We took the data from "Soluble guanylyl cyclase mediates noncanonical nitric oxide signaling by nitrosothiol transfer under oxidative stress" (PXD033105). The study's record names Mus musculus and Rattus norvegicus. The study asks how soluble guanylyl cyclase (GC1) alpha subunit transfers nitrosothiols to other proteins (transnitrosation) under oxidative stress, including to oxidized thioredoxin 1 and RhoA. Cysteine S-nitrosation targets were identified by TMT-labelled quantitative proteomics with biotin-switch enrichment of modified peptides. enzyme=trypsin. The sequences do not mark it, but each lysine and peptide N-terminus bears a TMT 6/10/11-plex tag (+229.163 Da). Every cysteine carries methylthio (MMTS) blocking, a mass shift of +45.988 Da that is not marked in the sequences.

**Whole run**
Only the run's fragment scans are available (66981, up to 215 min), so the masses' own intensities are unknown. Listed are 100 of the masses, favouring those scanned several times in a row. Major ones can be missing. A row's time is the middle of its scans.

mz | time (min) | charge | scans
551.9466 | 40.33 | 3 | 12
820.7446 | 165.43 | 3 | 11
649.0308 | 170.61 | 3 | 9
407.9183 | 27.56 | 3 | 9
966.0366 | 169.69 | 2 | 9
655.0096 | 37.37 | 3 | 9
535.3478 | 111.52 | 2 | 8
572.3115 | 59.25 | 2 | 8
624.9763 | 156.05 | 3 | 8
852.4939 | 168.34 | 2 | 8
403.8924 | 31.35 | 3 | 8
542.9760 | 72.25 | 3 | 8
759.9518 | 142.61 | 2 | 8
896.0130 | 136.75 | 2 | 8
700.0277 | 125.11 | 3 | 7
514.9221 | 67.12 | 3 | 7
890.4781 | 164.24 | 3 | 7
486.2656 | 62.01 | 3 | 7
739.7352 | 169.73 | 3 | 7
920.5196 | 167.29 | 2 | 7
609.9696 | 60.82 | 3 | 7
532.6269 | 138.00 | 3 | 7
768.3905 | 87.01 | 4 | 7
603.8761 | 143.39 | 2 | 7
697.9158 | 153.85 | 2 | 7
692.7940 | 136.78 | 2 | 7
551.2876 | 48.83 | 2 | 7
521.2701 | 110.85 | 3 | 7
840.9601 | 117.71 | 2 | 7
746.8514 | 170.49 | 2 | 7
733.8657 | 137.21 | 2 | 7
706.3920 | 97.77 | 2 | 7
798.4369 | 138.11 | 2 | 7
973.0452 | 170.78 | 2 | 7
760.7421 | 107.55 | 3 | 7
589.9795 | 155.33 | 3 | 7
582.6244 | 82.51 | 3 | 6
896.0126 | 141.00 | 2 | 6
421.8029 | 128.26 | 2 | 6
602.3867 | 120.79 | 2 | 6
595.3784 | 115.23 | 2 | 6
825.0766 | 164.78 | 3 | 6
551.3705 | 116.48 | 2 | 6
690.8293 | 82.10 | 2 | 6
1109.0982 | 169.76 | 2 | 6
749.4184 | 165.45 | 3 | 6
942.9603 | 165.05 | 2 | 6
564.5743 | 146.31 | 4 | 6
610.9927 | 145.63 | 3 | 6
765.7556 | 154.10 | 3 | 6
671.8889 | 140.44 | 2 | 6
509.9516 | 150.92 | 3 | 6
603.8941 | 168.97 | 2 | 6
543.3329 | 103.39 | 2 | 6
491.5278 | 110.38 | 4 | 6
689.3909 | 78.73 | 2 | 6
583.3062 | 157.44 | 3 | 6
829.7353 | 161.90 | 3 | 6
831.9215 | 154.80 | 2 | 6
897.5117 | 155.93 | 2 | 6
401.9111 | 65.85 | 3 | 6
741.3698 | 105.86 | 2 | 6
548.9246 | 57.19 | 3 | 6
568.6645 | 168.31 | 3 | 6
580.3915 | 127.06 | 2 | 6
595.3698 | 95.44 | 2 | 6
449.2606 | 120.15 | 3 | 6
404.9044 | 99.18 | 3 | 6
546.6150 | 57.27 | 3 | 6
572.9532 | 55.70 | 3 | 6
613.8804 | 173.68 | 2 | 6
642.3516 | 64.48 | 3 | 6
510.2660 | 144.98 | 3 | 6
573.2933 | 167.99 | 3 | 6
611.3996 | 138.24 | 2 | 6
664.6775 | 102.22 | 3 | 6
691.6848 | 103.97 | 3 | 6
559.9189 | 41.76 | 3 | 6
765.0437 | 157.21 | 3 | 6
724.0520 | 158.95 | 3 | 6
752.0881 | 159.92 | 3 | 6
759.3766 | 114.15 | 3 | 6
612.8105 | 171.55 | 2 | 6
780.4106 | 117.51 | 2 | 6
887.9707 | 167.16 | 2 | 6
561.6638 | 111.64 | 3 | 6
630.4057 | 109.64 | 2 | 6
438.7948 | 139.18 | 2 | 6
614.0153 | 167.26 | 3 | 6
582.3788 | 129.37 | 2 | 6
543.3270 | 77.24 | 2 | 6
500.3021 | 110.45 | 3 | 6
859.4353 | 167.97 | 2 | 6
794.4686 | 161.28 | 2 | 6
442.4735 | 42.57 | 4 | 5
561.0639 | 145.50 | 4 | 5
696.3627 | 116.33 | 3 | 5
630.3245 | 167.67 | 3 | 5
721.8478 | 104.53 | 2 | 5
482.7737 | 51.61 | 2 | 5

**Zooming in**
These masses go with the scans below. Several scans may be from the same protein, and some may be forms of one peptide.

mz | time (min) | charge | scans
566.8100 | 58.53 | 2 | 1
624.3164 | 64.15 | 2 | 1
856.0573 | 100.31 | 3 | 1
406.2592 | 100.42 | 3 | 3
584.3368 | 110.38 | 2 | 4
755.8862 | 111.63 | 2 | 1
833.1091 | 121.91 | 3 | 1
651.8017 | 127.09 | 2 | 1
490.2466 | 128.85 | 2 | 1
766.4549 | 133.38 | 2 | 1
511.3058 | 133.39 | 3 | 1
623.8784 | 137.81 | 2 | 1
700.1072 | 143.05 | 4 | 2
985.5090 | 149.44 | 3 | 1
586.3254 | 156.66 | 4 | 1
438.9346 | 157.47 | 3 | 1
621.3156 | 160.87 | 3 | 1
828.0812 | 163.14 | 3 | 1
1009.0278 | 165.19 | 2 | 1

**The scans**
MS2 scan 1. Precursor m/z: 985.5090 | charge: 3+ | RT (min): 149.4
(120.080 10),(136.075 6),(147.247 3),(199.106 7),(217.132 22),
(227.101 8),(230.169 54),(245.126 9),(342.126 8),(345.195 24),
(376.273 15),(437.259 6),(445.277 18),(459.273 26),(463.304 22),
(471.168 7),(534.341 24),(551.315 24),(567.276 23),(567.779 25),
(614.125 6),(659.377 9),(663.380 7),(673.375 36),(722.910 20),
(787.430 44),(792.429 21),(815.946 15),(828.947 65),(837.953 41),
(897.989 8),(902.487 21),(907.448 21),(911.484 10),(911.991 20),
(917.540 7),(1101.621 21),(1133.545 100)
Fragment ions: 376.273 is y1, 463.304 is y2, 534.341 is y3, 663.380 is y4, 792.429 is y5, 907.448 is y6, 1133.545 is y8, 567.276 is y8++, 345.195 is b1, 917.540 is b4, 459.273 is b4++, 1101.621 is b6, 551.315 is b6++, 673.375 is b8++, 722.910 is b9++, 787.430 is b10++, 837.953 is b11++, 911.484 is b12++, 828.947 is b11-H2O++, 902.487 is b12-H2O++, 199.106 is int(TP), 217.132 is int(PF-CO), 227.101 is int(PE), 245.126 is int(PF), 342.126 is int(PED), 471.168 is int(PEDE), 120.080 is immonium F, 230.169 is intact tag, 567.779 is y8++ isotope, 911.991 is b12++ isotope
Candidate peptides:
1. DKNTPSPFVETFPEDEEASK, probability 99%
From: Glutamate--cysteine ligase catalytic subunit (Gclc, P19468, Rattus norvegicus)

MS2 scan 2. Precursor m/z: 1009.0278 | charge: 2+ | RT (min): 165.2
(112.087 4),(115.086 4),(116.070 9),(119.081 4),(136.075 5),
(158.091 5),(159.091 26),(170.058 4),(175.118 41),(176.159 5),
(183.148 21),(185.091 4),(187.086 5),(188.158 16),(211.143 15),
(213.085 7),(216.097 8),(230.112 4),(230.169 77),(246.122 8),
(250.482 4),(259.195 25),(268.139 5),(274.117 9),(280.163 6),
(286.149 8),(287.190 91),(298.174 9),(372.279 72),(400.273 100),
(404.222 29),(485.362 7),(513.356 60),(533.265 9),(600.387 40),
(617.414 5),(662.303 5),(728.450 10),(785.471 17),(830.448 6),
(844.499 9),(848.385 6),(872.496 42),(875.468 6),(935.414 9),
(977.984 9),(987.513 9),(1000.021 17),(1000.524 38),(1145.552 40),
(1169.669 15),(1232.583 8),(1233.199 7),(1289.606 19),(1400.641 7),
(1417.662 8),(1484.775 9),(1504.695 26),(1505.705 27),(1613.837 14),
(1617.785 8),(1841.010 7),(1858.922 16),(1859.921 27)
Fragment ions: 175.118 is y1, 404.222 is y3, 533.265 is y4, 662.303 is y5, 848.385 is y6, 935.414 is y7, 1145.552 is y9, 1232.583 is y10, 1289.606 is y11, 1417.662 is y12, 1504.695 is y13, 1617.785 is y14, 287.190 is b1, 400.273 is b2, 513.356 is b3, 600.387 is b4, 728.450 is b5, 785.471 is b6, 872.496 is b7, 1169.669 is b10, 1484.775 is b12, 1613.837 is b13, 158.091 is y1-NH3, 286.149 is y2-NH3, 1400.641 is y12-NH3, 259.195 is a1, 372.279 is a2, 485.362 is a3, 844.499 is a7, 1000.021 is precursor-H2O++, 183.148 is int(PL-CO), 185.091 is int(SP), 211.143 is int(PL), 216.097 is int(SQ), 230.112 is int(TQ), 246.122 is int(SW-CO), 274.117 is int(SW), 280.163 is int(SPL-H2O), 298.174 is int(SPL), 112.087 is immonium R-NH3, 159.091 is immonium W, 230.169 is intact tag, 1000.524 is precursor-H2O++ isotope, 1505.705 is y13 isotope
Candidate peptides:
1. GLLSQGSPLSWEETQR, probability 99%
From: Glutamate--cysteine ligase catalytic subunit (Gclc, P19468, Rattus norvegicus)

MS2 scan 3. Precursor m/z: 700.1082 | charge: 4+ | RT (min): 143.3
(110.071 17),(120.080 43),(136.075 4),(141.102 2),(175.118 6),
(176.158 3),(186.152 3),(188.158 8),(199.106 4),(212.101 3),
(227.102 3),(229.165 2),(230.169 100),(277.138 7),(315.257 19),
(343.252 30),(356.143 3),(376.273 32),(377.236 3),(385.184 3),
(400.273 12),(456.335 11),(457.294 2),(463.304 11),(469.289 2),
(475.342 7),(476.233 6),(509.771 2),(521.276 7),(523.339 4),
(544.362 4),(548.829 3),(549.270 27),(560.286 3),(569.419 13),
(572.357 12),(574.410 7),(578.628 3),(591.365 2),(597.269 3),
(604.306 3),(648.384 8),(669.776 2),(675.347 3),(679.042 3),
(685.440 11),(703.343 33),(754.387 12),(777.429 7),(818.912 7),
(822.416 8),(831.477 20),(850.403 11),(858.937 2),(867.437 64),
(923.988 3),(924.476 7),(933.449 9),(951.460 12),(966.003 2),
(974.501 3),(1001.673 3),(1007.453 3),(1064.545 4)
Fragment ions: 376.273 is y1, 463.304 is y2, 591.365 is y4, 648.384 is y5, 777.429 is y6, 754.387 is y12++, 818.912 is y13++, 867.437 is y14++, 578.628 is y14+++, 923.988 is y15++, 974.501 is y16++, 343.252 is b1, 400.273 is b2, 549.270 is b3, 703.343 is b5, 850.403 is b6, 951.460 is b7, 1064.545 is b8, 933.449 is b7-H2O, 315.257 is a1, 521.276 is a3, 675.347 is a5, 822.416 is a6, 199.106 is int(PE-CO), 212.101 is int(PN), 227.102 is int(PE), 356.143 is int(PEE), 110.071 is immonium H, 120.080 is immonium F, 230.169 is intact tag
Candidate peptides:
1. LGCPGFTLPEHRPNPEEGGASK, probability 99%
From: Glutamate--cysteine ligase catalytic subunit (Gclc, P19468, Rattus norvegicus)

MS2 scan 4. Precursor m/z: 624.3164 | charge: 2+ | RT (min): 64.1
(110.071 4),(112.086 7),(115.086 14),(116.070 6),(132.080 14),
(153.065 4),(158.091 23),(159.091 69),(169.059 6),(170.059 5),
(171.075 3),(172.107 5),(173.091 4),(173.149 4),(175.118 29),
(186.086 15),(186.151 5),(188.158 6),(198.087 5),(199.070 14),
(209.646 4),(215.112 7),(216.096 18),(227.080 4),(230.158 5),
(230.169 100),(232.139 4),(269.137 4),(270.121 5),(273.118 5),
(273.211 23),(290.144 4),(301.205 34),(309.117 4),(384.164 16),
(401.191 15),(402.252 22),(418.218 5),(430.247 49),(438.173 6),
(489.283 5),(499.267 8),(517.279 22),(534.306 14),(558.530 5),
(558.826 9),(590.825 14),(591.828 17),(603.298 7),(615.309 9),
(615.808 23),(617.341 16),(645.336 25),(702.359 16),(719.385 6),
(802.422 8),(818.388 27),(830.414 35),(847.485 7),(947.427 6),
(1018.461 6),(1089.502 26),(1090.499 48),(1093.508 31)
Fragment ions: 175.118 is y1, 232.139 is y2, 418.218 is y3, 603.298 is y5, 818.388 is y7, 947.427 is y8, 301.205 is b1, 430.247 is b2, 517.279 is b3, 645.336 is b4, 702.359 is b5, 830.414 is b6, 158.091 is y1-NH3, 215.112 is y2-NH3, 401.191 is y3-NH3, 499.267 is b3-H2O, 273.211 is a1, 402.252 is a2, 489.283 is a3, 617.341 is a4, 802.422 is a6, 615.309 is precursor-H2O++, 615.808 is precursor-NH3++, 186.086 is int(QG), 198.087 is int(SQ-H2O), 216.096 is int(SQ), 273.118 is int(SQG), 112.086 is immonium R-NH3, 159.091 is immonium W, 230.169 is intact tag
Candidate peptides:
1. AESQGQWGR, probability 99%
From: 7-dehydrocholesterol reductase (Dhcr7, Q9Z2Z8, Rattus norvegicus)

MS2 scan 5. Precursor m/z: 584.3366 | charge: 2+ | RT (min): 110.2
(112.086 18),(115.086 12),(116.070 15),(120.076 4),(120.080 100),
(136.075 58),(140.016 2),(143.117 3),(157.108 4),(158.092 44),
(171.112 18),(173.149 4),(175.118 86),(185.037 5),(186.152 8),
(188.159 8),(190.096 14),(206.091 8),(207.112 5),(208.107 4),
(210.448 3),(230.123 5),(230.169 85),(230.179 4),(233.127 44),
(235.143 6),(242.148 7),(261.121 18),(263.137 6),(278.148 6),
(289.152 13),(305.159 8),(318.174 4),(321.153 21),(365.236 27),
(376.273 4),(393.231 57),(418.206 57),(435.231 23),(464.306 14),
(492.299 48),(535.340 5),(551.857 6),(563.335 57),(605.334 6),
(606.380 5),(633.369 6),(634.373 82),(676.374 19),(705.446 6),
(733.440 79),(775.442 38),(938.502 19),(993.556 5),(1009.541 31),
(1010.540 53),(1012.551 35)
Fragment ions: 175.118 is y1, 435.231 is y3, 605.334 is y5, 676.374 is y6, 775.442 is y7, 393.231 is b1, 492.299 is b2, 563.335 is b3, 634.373 is b4, 733.440 is b5, 993.556 is b7, 157.108 is y1-H2O, 158.092 is y1-NH3, 321.153 is y2-NH3, 418.206 is y3-NH3, 365.236 is a1, 464.306 is a2, 535.340 is a3, 606.380 is a4, 705.446 is a5, 143.117 is int(VA-CO), 171.112 is int(VA), 233.127 is int(PY-CO), 242.148 is int(VAA), 261.121 is int(PY), 112.086 is immonium R-NH3, 136.075 is immonium Y, 230.169 is intact tag
Candidate peptides:
1. YVAAVPYR, probability 99%
From: 7-dehydrocholesterol reductase (Dhcr7, Q9Z2Z8, Rattus norvegicus)

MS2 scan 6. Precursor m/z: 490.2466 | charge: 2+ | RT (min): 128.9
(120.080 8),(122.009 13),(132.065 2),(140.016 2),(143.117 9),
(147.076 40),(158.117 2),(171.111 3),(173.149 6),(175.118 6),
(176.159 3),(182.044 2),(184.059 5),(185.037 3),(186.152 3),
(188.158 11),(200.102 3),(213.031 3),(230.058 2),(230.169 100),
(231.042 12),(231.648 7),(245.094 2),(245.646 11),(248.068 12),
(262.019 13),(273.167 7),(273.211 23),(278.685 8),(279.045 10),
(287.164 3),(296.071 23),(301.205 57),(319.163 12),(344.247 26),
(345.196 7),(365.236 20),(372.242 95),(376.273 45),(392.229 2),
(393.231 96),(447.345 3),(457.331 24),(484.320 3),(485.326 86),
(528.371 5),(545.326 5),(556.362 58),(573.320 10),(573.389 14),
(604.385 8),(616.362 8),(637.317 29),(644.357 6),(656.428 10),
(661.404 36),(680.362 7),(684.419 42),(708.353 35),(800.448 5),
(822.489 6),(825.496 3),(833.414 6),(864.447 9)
Fragment ions: 147.076 is y1, 296.071 is y2, 301.205 is b1, 372.242 is b2, 485.326 is b3, 556.362 is b4, 684.419 is b5, 833.414 is b6, 279.045 is y2-NH3, 273.211 is a1, 344.247 is a2, 457.331 is a3, 528.371 is a4, 656.428 is a5, 200.102 is int(AQ), 230.169 is intact tag
Candidate peptides:
1. AALAQCQ, probability 99%
From: Selenoprotein W (Selenow, P63301, Rattus norvegicus)

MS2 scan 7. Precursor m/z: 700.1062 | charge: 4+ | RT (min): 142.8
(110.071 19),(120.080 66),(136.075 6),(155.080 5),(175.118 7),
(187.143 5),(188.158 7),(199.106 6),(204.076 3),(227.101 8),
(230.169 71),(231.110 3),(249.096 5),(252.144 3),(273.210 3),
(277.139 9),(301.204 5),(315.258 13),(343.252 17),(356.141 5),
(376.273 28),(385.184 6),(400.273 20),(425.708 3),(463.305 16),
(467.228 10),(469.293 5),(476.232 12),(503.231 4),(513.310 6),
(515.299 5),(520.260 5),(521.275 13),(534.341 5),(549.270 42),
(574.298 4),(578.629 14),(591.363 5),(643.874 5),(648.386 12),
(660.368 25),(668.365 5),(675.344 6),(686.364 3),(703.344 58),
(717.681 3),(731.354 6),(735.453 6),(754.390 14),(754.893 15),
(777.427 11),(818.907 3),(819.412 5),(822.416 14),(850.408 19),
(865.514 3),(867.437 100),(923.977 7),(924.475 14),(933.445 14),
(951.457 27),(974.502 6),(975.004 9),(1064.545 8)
The same precursor as scan 3 and at about the same time. Shared peaks include scan 3's y5, y6, y12++, y13++, y14++, y14+++, y15++ and y16++.
Fragment ions: 376.273 is y1, 463.305 is y2, 534.341 is y3, 591.363 is y4, 648.386 is y5, 777.427 is y6, 754.390 is y12++, 818.907 is y13++, 867.437 is y14++, 578.629 is y14+++, 923.977 is y15++, 974.502 is y16++, 343.252 is b1, 400.273 is b2, 549.270 is b3, 703.344 is b5, 850.408 is b6, 951.457 is b7, 1064.545 is b8, 933.445 is b7-H2O, 315.258 is a1, 521.275 is a3, 675.344 is a5, 822.416 is a6, 155.080 is int(PG), 199.106 is int(PE-CO), 227.101 is int(PE), 356.141 is int(PEE), 520.260 is int(PEHR), 731.354 is int(PEHRPN), 110.071 is immonium H, 120.080 is immonium F, 230.169 is intact tag, 754.893 is y12++ isotope, 819.412 is y13++ isotope, 924.475 is y15++ isotope, 975.004 is y16++ isotope
Candidate peptides:
1. LGCPGFTLPEHRPNPEEGGASK, probability 99%
From: Glutamate--cysteine ligase catalytic subunit (Gclc, P19468, Rattus norvegicus)

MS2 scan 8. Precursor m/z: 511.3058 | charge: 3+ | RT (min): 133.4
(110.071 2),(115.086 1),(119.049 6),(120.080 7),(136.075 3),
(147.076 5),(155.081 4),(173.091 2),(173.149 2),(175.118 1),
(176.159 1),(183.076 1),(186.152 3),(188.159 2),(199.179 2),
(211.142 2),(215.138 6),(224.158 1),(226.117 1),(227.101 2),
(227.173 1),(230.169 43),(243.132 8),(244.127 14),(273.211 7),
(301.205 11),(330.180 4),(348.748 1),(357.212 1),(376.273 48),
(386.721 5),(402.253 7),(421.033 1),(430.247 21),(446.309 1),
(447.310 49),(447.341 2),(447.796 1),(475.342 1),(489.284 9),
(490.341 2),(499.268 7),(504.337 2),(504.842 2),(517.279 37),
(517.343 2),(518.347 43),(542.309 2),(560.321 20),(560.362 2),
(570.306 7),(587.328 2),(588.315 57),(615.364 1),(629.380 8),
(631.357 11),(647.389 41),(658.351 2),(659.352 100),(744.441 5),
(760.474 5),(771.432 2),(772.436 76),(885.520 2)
Fragment ions: 376.273 is y1, 447.310 is y2, 224.158 is y2++, 518.347 is y3, 647.389 is y4, 760.474 is y5, 301.205 is b1, 430.247 is b2, 517.279 is b3, 588.315 is b4, 659.352 is b5, 772.436 is b6, 885.520 is b7, 629.380 is y4-H2O, 499.268 is b3-H2O, 570.306 is b4-H2O, 273.211 is a1, 402.253 is a2, 489.284 is a3, 560.321 is a4, 631.357 is a5, 744.441 is a6, 199.179 is int(LI-CO), 215.138 is int(IE-CO), 227.173 is int(LI), 243.132 is int(IE), 230.169 is intact tag
Candidate peptides:
1. AESAALIEAAK, probability 99%
From: CCR4-NOT transcription complex subunit 10 (Cnot10, Q5XIA4, Rattus norvegicus)

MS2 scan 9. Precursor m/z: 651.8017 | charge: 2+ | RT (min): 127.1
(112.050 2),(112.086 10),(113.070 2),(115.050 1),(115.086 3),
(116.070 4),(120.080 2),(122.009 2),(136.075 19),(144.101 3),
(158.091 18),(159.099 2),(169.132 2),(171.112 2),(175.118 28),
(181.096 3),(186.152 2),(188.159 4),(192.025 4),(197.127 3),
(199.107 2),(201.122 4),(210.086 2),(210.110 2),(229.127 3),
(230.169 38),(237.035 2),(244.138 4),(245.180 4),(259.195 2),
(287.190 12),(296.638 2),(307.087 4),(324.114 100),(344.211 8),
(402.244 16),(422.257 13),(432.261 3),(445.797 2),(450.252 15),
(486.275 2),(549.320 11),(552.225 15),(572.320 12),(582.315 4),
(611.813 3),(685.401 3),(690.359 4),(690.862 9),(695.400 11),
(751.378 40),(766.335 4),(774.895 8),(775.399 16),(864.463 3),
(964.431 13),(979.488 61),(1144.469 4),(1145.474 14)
Fragment ions: 175.118 is y1, 324.114 is y2, 552.225 is y4, 287.190 is b1, 450.252 is b2, 549.320 is b3, 751.378 is b5, 864.463 is b6, 979.488 is b7, 158.091 is y1-NH3, 307.087 is y2-NH3, 259.195 is a1, 422.257 is a2, 112.086 is immonium R-NH3, 136.075 is immonium Y, 230.169 is intact tag
Candidate peptides:
1. GYVSDIDCR, probability 99%
From: Glutamate--cysteine ligase catalytic subunit (Gclc, P19468, Rattus norvegicus)

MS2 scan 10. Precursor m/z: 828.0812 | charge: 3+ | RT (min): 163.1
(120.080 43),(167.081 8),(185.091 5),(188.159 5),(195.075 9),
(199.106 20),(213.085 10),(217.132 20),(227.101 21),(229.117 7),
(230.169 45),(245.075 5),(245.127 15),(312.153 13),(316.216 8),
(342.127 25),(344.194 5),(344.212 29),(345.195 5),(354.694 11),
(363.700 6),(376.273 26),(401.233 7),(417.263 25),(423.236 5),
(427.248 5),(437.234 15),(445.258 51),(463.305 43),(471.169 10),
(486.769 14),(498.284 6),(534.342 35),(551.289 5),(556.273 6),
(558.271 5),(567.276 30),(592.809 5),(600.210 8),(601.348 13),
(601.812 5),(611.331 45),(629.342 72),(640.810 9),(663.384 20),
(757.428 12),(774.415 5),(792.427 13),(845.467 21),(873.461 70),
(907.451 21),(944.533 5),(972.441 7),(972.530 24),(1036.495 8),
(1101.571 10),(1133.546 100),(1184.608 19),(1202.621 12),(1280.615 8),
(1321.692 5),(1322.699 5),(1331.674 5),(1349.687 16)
Relative to scan 1, this peptide measures about 472.28 Da lighter. Recurring here: that scan's y1, y2, y3, y4, y5, y6, y8 and y8++. Moved by the same mass: scan 1's b4 to 445.258 (b2 here), b6 to 629.342 (b4 here).
Fragment ions: 376.273 is y1, 463.305 is y2, 534.342 is y3, 663.384 is y4, 792.427 is y5, 907.451 is y6, 1036.495 is y7, 1133.546 is y8, 567.276 is y8++, 1280.615 is y9, 640.810 is y9++, 344.212 is b1, 445.258 is b2, 629.342 is b4, 873.461 is b6, 972.530 is b7, 1101.571 is b8, 1202.621 is b9, 1349.687 is b10, 774.415 is y5-H2O, 558.271 is y8-H2O++, 427.248 is b2-H2O, 611.331 is b4-H2O, 1184.608 is b9-H2O, 1331.674 is b10-H2O, 316.216 is a1, 417.263 is a2, 601.348 is a4, 845.467 is a6, 944.533 is a7, 1321.692 is a10, 167.081 is int(PS-H2O), 185.091 is int(PS), 199.106 is int(TP), 217.132 is int(PF-CO), 227.101 is int(PE), 229.117 is int(VE), 245.075 is int(ED), 245.127 is int(PF), 342.127 is int(PED), 344.194 is int(PFV), 471.169 is int(PEDE), 600.210 is int(PEDEE), 120.080 is immonium F, 230.169 is intact tag, 1322.699 is a10 isotope
Candidate peptides:
1. NTPSPFVETFPEDEEASK, probability 99%
From: Glutamate--cysteine ligase catalytic subunit (Gclc, P19468, Rattus norvegicus)

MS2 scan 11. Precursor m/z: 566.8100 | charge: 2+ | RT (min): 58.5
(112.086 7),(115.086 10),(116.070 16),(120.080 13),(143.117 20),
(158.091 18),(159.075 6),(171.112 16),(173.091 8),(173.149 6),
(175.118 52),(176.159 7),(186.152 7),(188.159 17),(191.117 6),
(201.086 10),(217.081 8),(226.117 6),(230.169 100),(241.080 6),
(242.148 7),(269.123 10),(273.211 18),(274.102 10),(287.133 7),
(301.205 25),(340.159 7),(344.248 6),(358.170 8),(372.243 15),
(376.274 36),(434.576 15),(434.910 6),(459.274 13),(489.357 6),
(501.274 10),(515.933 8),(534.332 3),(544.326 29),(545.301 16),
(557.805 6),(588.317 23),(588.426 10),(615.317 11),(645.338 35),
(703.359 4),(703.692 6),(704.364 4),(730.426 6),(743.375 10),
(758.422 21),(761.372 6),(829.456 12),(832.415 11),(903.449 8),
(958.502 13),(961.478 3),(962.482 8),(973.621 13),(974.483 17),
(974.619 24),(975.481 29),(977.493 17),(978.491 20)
Fragment ions: 175.118 is y1, 545.301 is y5, 761.372 is y7, 832.415 is y8, 301.205 is b1, 372.243 is b2, 459.274 is b3, 588.317 is b4, 645.338 is b5, 758.422 is b6, 829.456 is b7, 958.502 is b8, 158.091 is y1-NH3, 287.133 is y2-NH3, 358.170 is y3-NH3, 273.211 is a1, 344.248 is a2, 730.426 is a6, 557.805 is precursor-H2O++, 242.148 is int(GLA), 274.102 is int(SEG), 112.086 is immonium R-NH3, 230.169 is intact tag
Candidate peptides:
1. AASEGLAER, probability 99%
From: tRNA (guanine(26)-N(2))-dimethyltransferase (Trmt1, A0A140UHW6, Rattus norvegicus)

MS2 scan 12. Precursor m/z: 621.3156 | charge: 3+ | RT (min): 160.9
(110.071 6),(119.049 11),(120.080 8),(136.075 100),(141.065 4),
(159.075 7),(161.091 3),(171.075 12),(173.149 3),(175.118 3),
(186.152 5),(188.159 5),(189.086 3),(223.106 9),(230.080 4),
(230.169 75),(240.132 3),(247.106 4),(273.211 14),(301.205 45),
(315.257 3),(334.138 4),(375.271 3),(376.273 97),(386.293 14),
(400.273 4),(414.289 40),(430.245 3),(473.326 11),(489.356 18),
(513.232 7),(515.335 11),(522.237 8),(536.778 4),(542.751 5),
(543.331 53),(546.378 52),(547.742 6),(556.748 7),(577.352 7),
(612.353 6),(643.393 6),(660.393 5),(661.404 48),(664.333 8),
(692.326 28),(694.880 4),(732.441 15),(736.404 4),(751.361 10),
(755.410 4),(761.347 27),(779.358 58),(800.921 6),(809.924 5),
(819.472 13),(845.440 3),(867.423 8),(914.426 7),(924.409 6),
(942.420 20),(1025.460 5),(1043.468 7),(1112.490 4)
Fragment ions: 376.273 is y1, 489.356 is y2, 546.378 is y3, 661.404 is y4, 732.441 is y5, 819.472 is y6, 301.205 is b1, 414.289 is b2, 543.331 is b3, 692.326 is b4, 779.358 is b5, 942.420 is b6, 1043.468 is b7, 643.393 is y4-H2O, 761.347 is b5-H2O, 924.409 is b6-H2O, 1025.460 is b7-H2O, 1112.490 is b8-H2O, 273.211 is a1, 386.293 is a2, 515.335 is a3, 664.333 is a4, 751.361 is a5, 914.426 is a6, 141.065 is int(SA-H2O), 159.075 is int(SA), 161.091 is int(TS-CO), 171.075 is int(TS-H2O), 189.086 is int(TS), 136.075 is immonium Y, 230.169 is intact tag
Candidate peptides:
1. AIECSYTSADGLK, probability 99%
From: 7-dehydrocholesterol reductase (Dhcr7, Q9Z2Z8, Rattus norvegicus)

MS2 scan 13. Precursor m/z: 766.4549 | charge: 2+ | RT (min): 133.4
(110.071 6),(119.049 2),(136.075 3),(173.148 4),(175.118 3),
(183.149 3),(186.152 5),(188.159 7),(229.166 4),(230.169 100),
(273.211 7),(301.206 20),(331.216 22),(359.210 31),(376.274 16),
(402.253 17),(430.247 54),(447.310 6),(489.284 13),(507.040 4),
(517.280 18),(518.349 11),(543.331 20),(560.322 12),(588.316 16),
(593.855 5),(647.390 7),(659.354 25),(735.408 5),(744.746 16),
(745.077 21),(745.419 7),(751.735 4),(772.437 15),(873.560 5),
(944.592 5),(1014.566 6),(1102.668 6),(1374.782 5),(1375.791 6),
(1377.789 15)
The same neutral mass as scan 8, at another charge and at about the same time. The peaks in common include that scan's b3, b4, b5, b6, y1, y2, y3 and y4.
Fragment ions: 376.274 is y1, 447.310 is y2, 518.349 is y3, 647.390 is y4, 873.560 is y6, 944.592 is y7, 1102.668 is y9, 301.206 is b1, 430.247 is b2, 517.280 is b3, 588.316 is b4, 659.354 is b5, 772.437 is b6, 1014.566 is b8, 273.211 is a1, 402.253 is a2, 489.284 is a3, 560.322 is a4, 230.169 is intact tag
Candidate peptides:
1. AESAALIEAAK, probability 99%
From: CCR4-NOT transcription complex subunit 10 (Cnot10, Q5XIA4, Rattus norvegicus)

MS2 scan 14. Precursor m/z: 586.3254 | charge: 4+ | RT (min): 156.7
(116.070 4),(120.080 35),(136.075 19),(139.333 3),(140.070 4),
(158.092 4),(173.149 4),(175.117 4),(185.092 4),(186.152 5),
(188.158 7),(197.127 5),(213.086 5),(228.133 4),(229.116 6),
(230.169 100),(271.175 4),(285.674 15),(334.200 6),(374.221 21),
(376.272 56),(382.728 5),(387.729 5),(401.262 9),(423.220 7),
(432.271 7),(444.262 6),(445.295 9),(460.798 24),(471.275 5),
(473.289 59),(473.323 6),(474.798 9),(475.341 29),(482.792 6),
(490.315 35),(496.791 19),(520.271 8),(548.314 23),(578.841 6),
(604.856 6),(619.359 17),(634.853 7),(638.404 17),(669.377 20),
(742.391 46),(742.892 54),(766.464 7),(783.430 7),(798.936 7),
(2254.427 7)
Fragment ions: 376.272 is y1, 490.315 is y2, 619.359 is y3, 444.262 is b2, 401.262 is b3++, 474.798 is b4++, 548.314 is b5++, 604.856 is b6++, 669.377 is b7++, 783.430 is b9++, 473.289 is y2-NH3, 120.080 is immonium F, 230.169 is intact tag
Candidate peptides:
1. VDKFM(ox)IELDGTENK, probability 99%
From: Beta-enolase (Eno3, P15429, Rattus norvegicus)

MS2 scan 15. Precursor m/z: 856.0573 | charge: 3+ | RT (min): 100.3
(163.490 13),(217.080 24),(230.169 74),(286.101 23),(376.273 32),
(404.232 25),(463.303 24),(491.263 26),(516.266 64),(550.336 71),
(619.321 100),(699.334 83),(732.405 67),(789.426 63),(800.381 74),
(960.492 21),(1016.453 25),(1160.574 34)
Fragment ions: 376.273 is y1, 463.303 is y2, 550.336 is y3, 699.334 is y4, 800.381 is y5, 1016.453 is y7, 404.232 is b2, 491.263 is b3, 619.321 is b4, 732.405 is b5, 789.426 is b6, 960.492 is b8, 1160.574 is b10, 217.080 is int(ES), 230.169 is intact tag
Candidate peptides:
1. SSSQLGGNAESSESSETCSSK, probability 99%
From: CCR4-NOT transcription complex subunit 10 (Cnot10, Q5XIA4, Rattus norvegicus)

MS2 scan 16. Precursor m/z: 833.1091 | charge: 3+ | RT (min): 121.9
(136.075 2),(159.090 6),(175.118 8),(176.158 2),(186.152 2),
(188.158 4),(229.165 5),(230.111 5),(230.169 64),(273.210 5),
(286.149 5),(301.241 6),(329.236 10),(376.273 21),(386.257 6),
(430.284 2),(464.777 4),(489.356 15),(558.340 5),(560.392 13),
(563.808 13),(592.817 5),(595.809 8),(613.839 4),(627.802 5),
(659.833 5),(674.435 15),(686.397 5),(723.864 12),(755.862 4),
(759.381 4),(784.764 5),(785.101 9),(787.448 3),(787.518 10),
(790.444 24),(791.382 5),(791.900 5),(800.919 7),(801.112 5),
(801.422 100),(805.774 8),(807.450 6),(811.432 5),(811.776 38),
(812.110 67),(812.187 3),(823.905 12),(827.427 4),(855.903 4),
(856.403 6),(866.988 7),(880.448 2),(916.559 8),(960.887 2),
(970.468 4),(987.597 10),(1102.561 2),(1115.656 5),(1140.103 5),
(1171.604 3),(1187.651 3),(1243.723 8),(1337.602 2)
Fragment ions: 376.273 is y1, 489.356 is y2, 560.392 is y3, 674.435 is y4, 787.518 is y5, 916.559 is y6, 987.597 is y7, 1115.656 is y8, 1243.723 is y10, 627.802 is b6++, 755.862 is b9++, 791.382 is b10++, 855.903 is b11++, 811.776 is precursor-CH4SO+++, 827.427 is precursor-NH3+++, 230.169 is intact tag, 812.110 is precursor-CH4SO+++ isotope, 856.403 is b11++ isotope
Candidate peptides:
1. M(ox)KEEM(ox)DGAQAELNALK, probability 99%
From: Tumor susceptibility gene 101 protein (Tsg101, Q6IRE4, Rattus norvegicus)

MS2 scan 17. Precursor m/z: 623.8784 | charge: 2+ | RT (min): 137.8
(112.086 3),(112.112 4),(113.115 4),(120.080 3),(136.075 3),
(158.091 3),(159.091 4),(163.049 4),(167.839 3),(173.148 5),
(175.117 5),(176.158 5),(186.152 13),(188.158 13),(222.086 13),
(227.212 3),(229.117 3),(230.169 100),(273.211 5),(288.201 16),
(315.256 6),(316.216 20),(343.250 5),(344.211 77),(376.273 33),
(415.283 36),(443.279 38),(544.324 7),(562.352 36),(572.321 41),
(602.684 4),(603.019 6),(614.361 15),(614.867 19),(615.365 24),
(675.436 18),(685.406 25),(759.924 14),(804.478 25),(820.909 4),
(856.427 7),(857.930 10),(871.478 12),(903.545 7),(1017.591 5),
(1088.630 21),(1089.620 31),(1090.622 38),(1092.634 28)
Fragment ions: -
Candidate peptides: unidentified

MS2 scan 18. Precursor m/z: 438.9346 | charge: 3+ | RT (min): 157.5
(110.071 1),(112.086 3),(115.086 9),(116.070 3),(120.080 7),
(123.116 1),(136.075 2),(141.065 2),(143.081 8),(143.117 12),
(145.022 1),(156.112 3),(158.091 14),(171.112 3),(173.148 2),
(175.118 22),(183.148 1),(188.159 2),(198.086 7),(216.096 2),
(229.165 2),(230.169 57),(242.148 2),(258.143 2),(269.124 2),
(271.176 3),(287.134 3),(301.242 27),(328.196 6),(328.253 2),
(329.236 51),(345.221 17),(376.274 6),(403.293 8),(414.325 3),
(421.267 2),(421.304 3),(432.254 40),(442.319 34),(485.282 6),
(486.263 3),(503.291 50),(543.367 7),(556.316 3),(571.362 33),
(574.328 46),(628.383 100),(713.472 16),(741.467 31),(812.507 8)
Fragment ions: 175.118 is y1, 345.221 is y3, 432.254 is y4, 503.291 is y5, 574.328 is y6, 329.236 is b1, 442.319 is b2, 571.362 is b3, 628.383 is b4, 741.467 is b5, 812.507 is b6, 158.091 is y1-NH3, 271.176 is y2-NH3, 328.196 is y3-NH3, 485.282 is y5-H2O, 486.263 is y5-NH3, 556.316 is y6-H2O, 301.242 is a1, 414.325 is a2, 543.367 is a3, 713.472 is a5, 115.086 is int(AA-CO), 143.081 is int(AA), 143.117 is int(GL-CO), 171.112 is int(GL), 198.086 is int(ASG-H2O), 216.096 is int(ASG), 242.148 is int(GLA), 258.143 is int(SGL), 287.134 is int(AASG), 112.086 is immonium R-NH3, 230.169 is intact tag
Candidate peptides:
1. VLEGLAASGLR, probability 99%
From: tRNA (guanine(26)-N(2))-dimethyltransferase (Trmt1, A0A140UHW6, Rattus norvegicus)

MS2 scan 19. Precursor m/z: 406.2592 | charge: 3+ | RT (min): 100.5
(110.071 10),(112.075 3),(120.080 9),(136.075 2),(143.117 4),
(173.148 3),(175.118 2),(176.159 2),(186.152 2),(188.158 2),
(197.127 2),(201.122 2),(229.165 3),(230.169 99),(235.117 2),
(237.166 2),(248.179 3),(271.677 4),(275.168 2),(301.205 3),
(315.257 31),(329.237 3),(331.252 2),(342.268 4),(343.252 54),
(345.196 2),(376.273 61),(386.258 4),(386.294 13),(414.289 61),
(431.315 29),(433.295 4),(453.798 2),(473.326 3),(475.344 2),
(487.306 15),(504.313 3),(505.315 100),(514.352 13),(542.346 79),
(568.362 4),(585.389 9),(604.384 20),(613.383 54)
Fragment ions: 376.273 is y1, 505.315 is y2, 604.384 is y3, 343.252 is b1, 414.289 is b2, 542.346 is b3, 613.383 is b4, 487.306 is y2-H2O, 315.257 is a1, 386.294 is a2, 514.352 is a3, 585.389 is a4, 230.169 is intact tag
Candidate peptides:
1. IAQAVEK, probability 98%
From: Beta-enolase (Eno3, P15429, Rattus norvegicus)

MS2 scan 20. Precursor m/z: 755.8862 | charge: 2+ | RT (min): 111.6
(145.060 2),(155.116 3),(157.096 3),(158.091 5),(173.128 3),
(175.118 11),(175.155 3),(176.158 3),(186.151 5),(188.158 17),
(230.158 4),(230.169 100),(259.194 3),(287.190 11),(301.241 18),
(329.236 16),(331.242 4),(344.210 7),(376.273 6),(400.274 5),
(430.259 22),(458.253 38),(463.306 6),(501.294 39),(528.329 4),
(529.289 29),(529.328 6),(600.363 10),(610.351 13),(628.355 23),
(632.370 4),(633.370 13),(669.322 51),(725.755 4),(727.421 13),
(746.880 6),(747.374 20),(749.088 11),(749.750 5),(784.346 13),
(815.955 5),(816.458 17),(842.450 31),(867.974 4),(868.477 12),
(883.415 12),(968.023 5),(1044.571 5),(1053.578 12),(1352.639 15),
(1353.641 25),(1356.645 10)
Fragment ions: 376.273 is y1, 463.306 is y2, 669.322 is y4, 784.346 is y5, 883.415 is y6, 287.190 is b1, 344.210 is b2, 458.253 is b3, 529.289 is b4, 628.355 is b5, 727.421 is b6, 842.450 is b7, 610.351 is b5-H2O, 259.194 is a1, 430.259 is a3, 501.294 is a4, 600.363 is a5, 746.880 is precursor-H2O++, 747.374 is precursor-NH3++, 230.169 is intact tag
Candidate peptides:
1. GGNAVVDGCSK, probability 99%
From: Glutamate--cysteine ligase catalytic subunit (Gclc, P19468, Rattus norvegicus)

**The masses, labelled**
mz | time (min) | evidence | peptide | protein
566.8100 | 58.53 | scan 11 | AASEGLAER | Trmt1
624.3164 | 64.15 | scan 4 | AESQGQWGR | Dhcr7
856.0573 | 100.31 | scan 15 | SSSQLGGNAESSESSETCSSK | Cnot10
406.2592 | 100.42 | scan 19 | IAQAVEK | Eno3
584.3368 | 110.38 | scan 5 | YVAAVPYR | Dhcr7
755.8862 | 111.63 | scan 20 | GGNAVVDGCSK | Gclc
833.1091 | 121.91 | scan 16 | M(ox)KEEM(ox)DGAQAELNALK | Tsg101
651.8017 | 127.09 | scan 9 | GYVSDIDCR | Gclc
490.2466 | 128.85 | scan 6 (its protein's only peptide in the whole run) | AALAQCQ | Selenow (rests on one peptide)
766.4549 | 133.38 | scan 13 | AESAALIEAAK | Cnot10
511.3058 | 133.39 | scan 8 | AESAALIEAAK | Cnot10
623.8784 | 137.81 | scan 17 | unlabelled | -
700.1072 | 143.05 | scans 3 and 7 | LGCPGFTLPEHRPNPEEGGASK | Gclc
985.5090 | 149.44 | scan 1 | DKNTPSPFVETFPEDEEASK | Gclc
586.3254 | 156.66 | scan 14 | VDKFM(ox)IELDGTENK | Eno3
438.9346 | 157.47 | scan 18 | VLEGLAASGLR | Trmt1
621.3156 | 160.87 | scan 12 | AIECSYTSADGLK | Dhcr7
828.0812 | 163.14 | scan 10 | NTPSPFVETFPEDEEASK | Gclc
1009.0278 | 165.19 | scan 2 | GLLSQGSPLSWEETQR | Gclc

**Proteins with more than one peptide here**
- Scans 1, 2, 3, 7, 9, 10 and 20: 6 peptides of Glutamate--cysteine ligase catalytic subunit (Gclc, P19468, Rattus norvegicus). These scans cover residues 2-17, 150-171, 210-229, 288-296 and 493-503 of its 637 residues.
- Scans 4, 5 and 12: 3 peptides of 7-dehydrocholesterol reductase (Dhcr7, Q9Z2Z8, Rattus norvegicus). These scans cover residues 19-27, 373-385 and 458-465 of its 471 residues.
- Scans 8, 13 and 15: 2 peptides of CCR4-NOT transcription complex subunit 10 (Cnot10, Q5XIA4, Rattus norvegicus). These scans cover residues 205-215 and 487-507 of its 744 residues.
- Scans 11 and 18: 2 peptides of tRNA (guanine(26)-N(2))-dimethyltransferase (Trmt1, A0A140UHW6, Rattus norvegicus). These scans cover residues 155-165 and 570-578 of its 663 residues.
- Scans 14 and 19: 2 peptides of Beta-enolase (Eno3, P15429, Rattus norvegicus). These scans cover residues 90-103 and 328-334 of its 434 residues.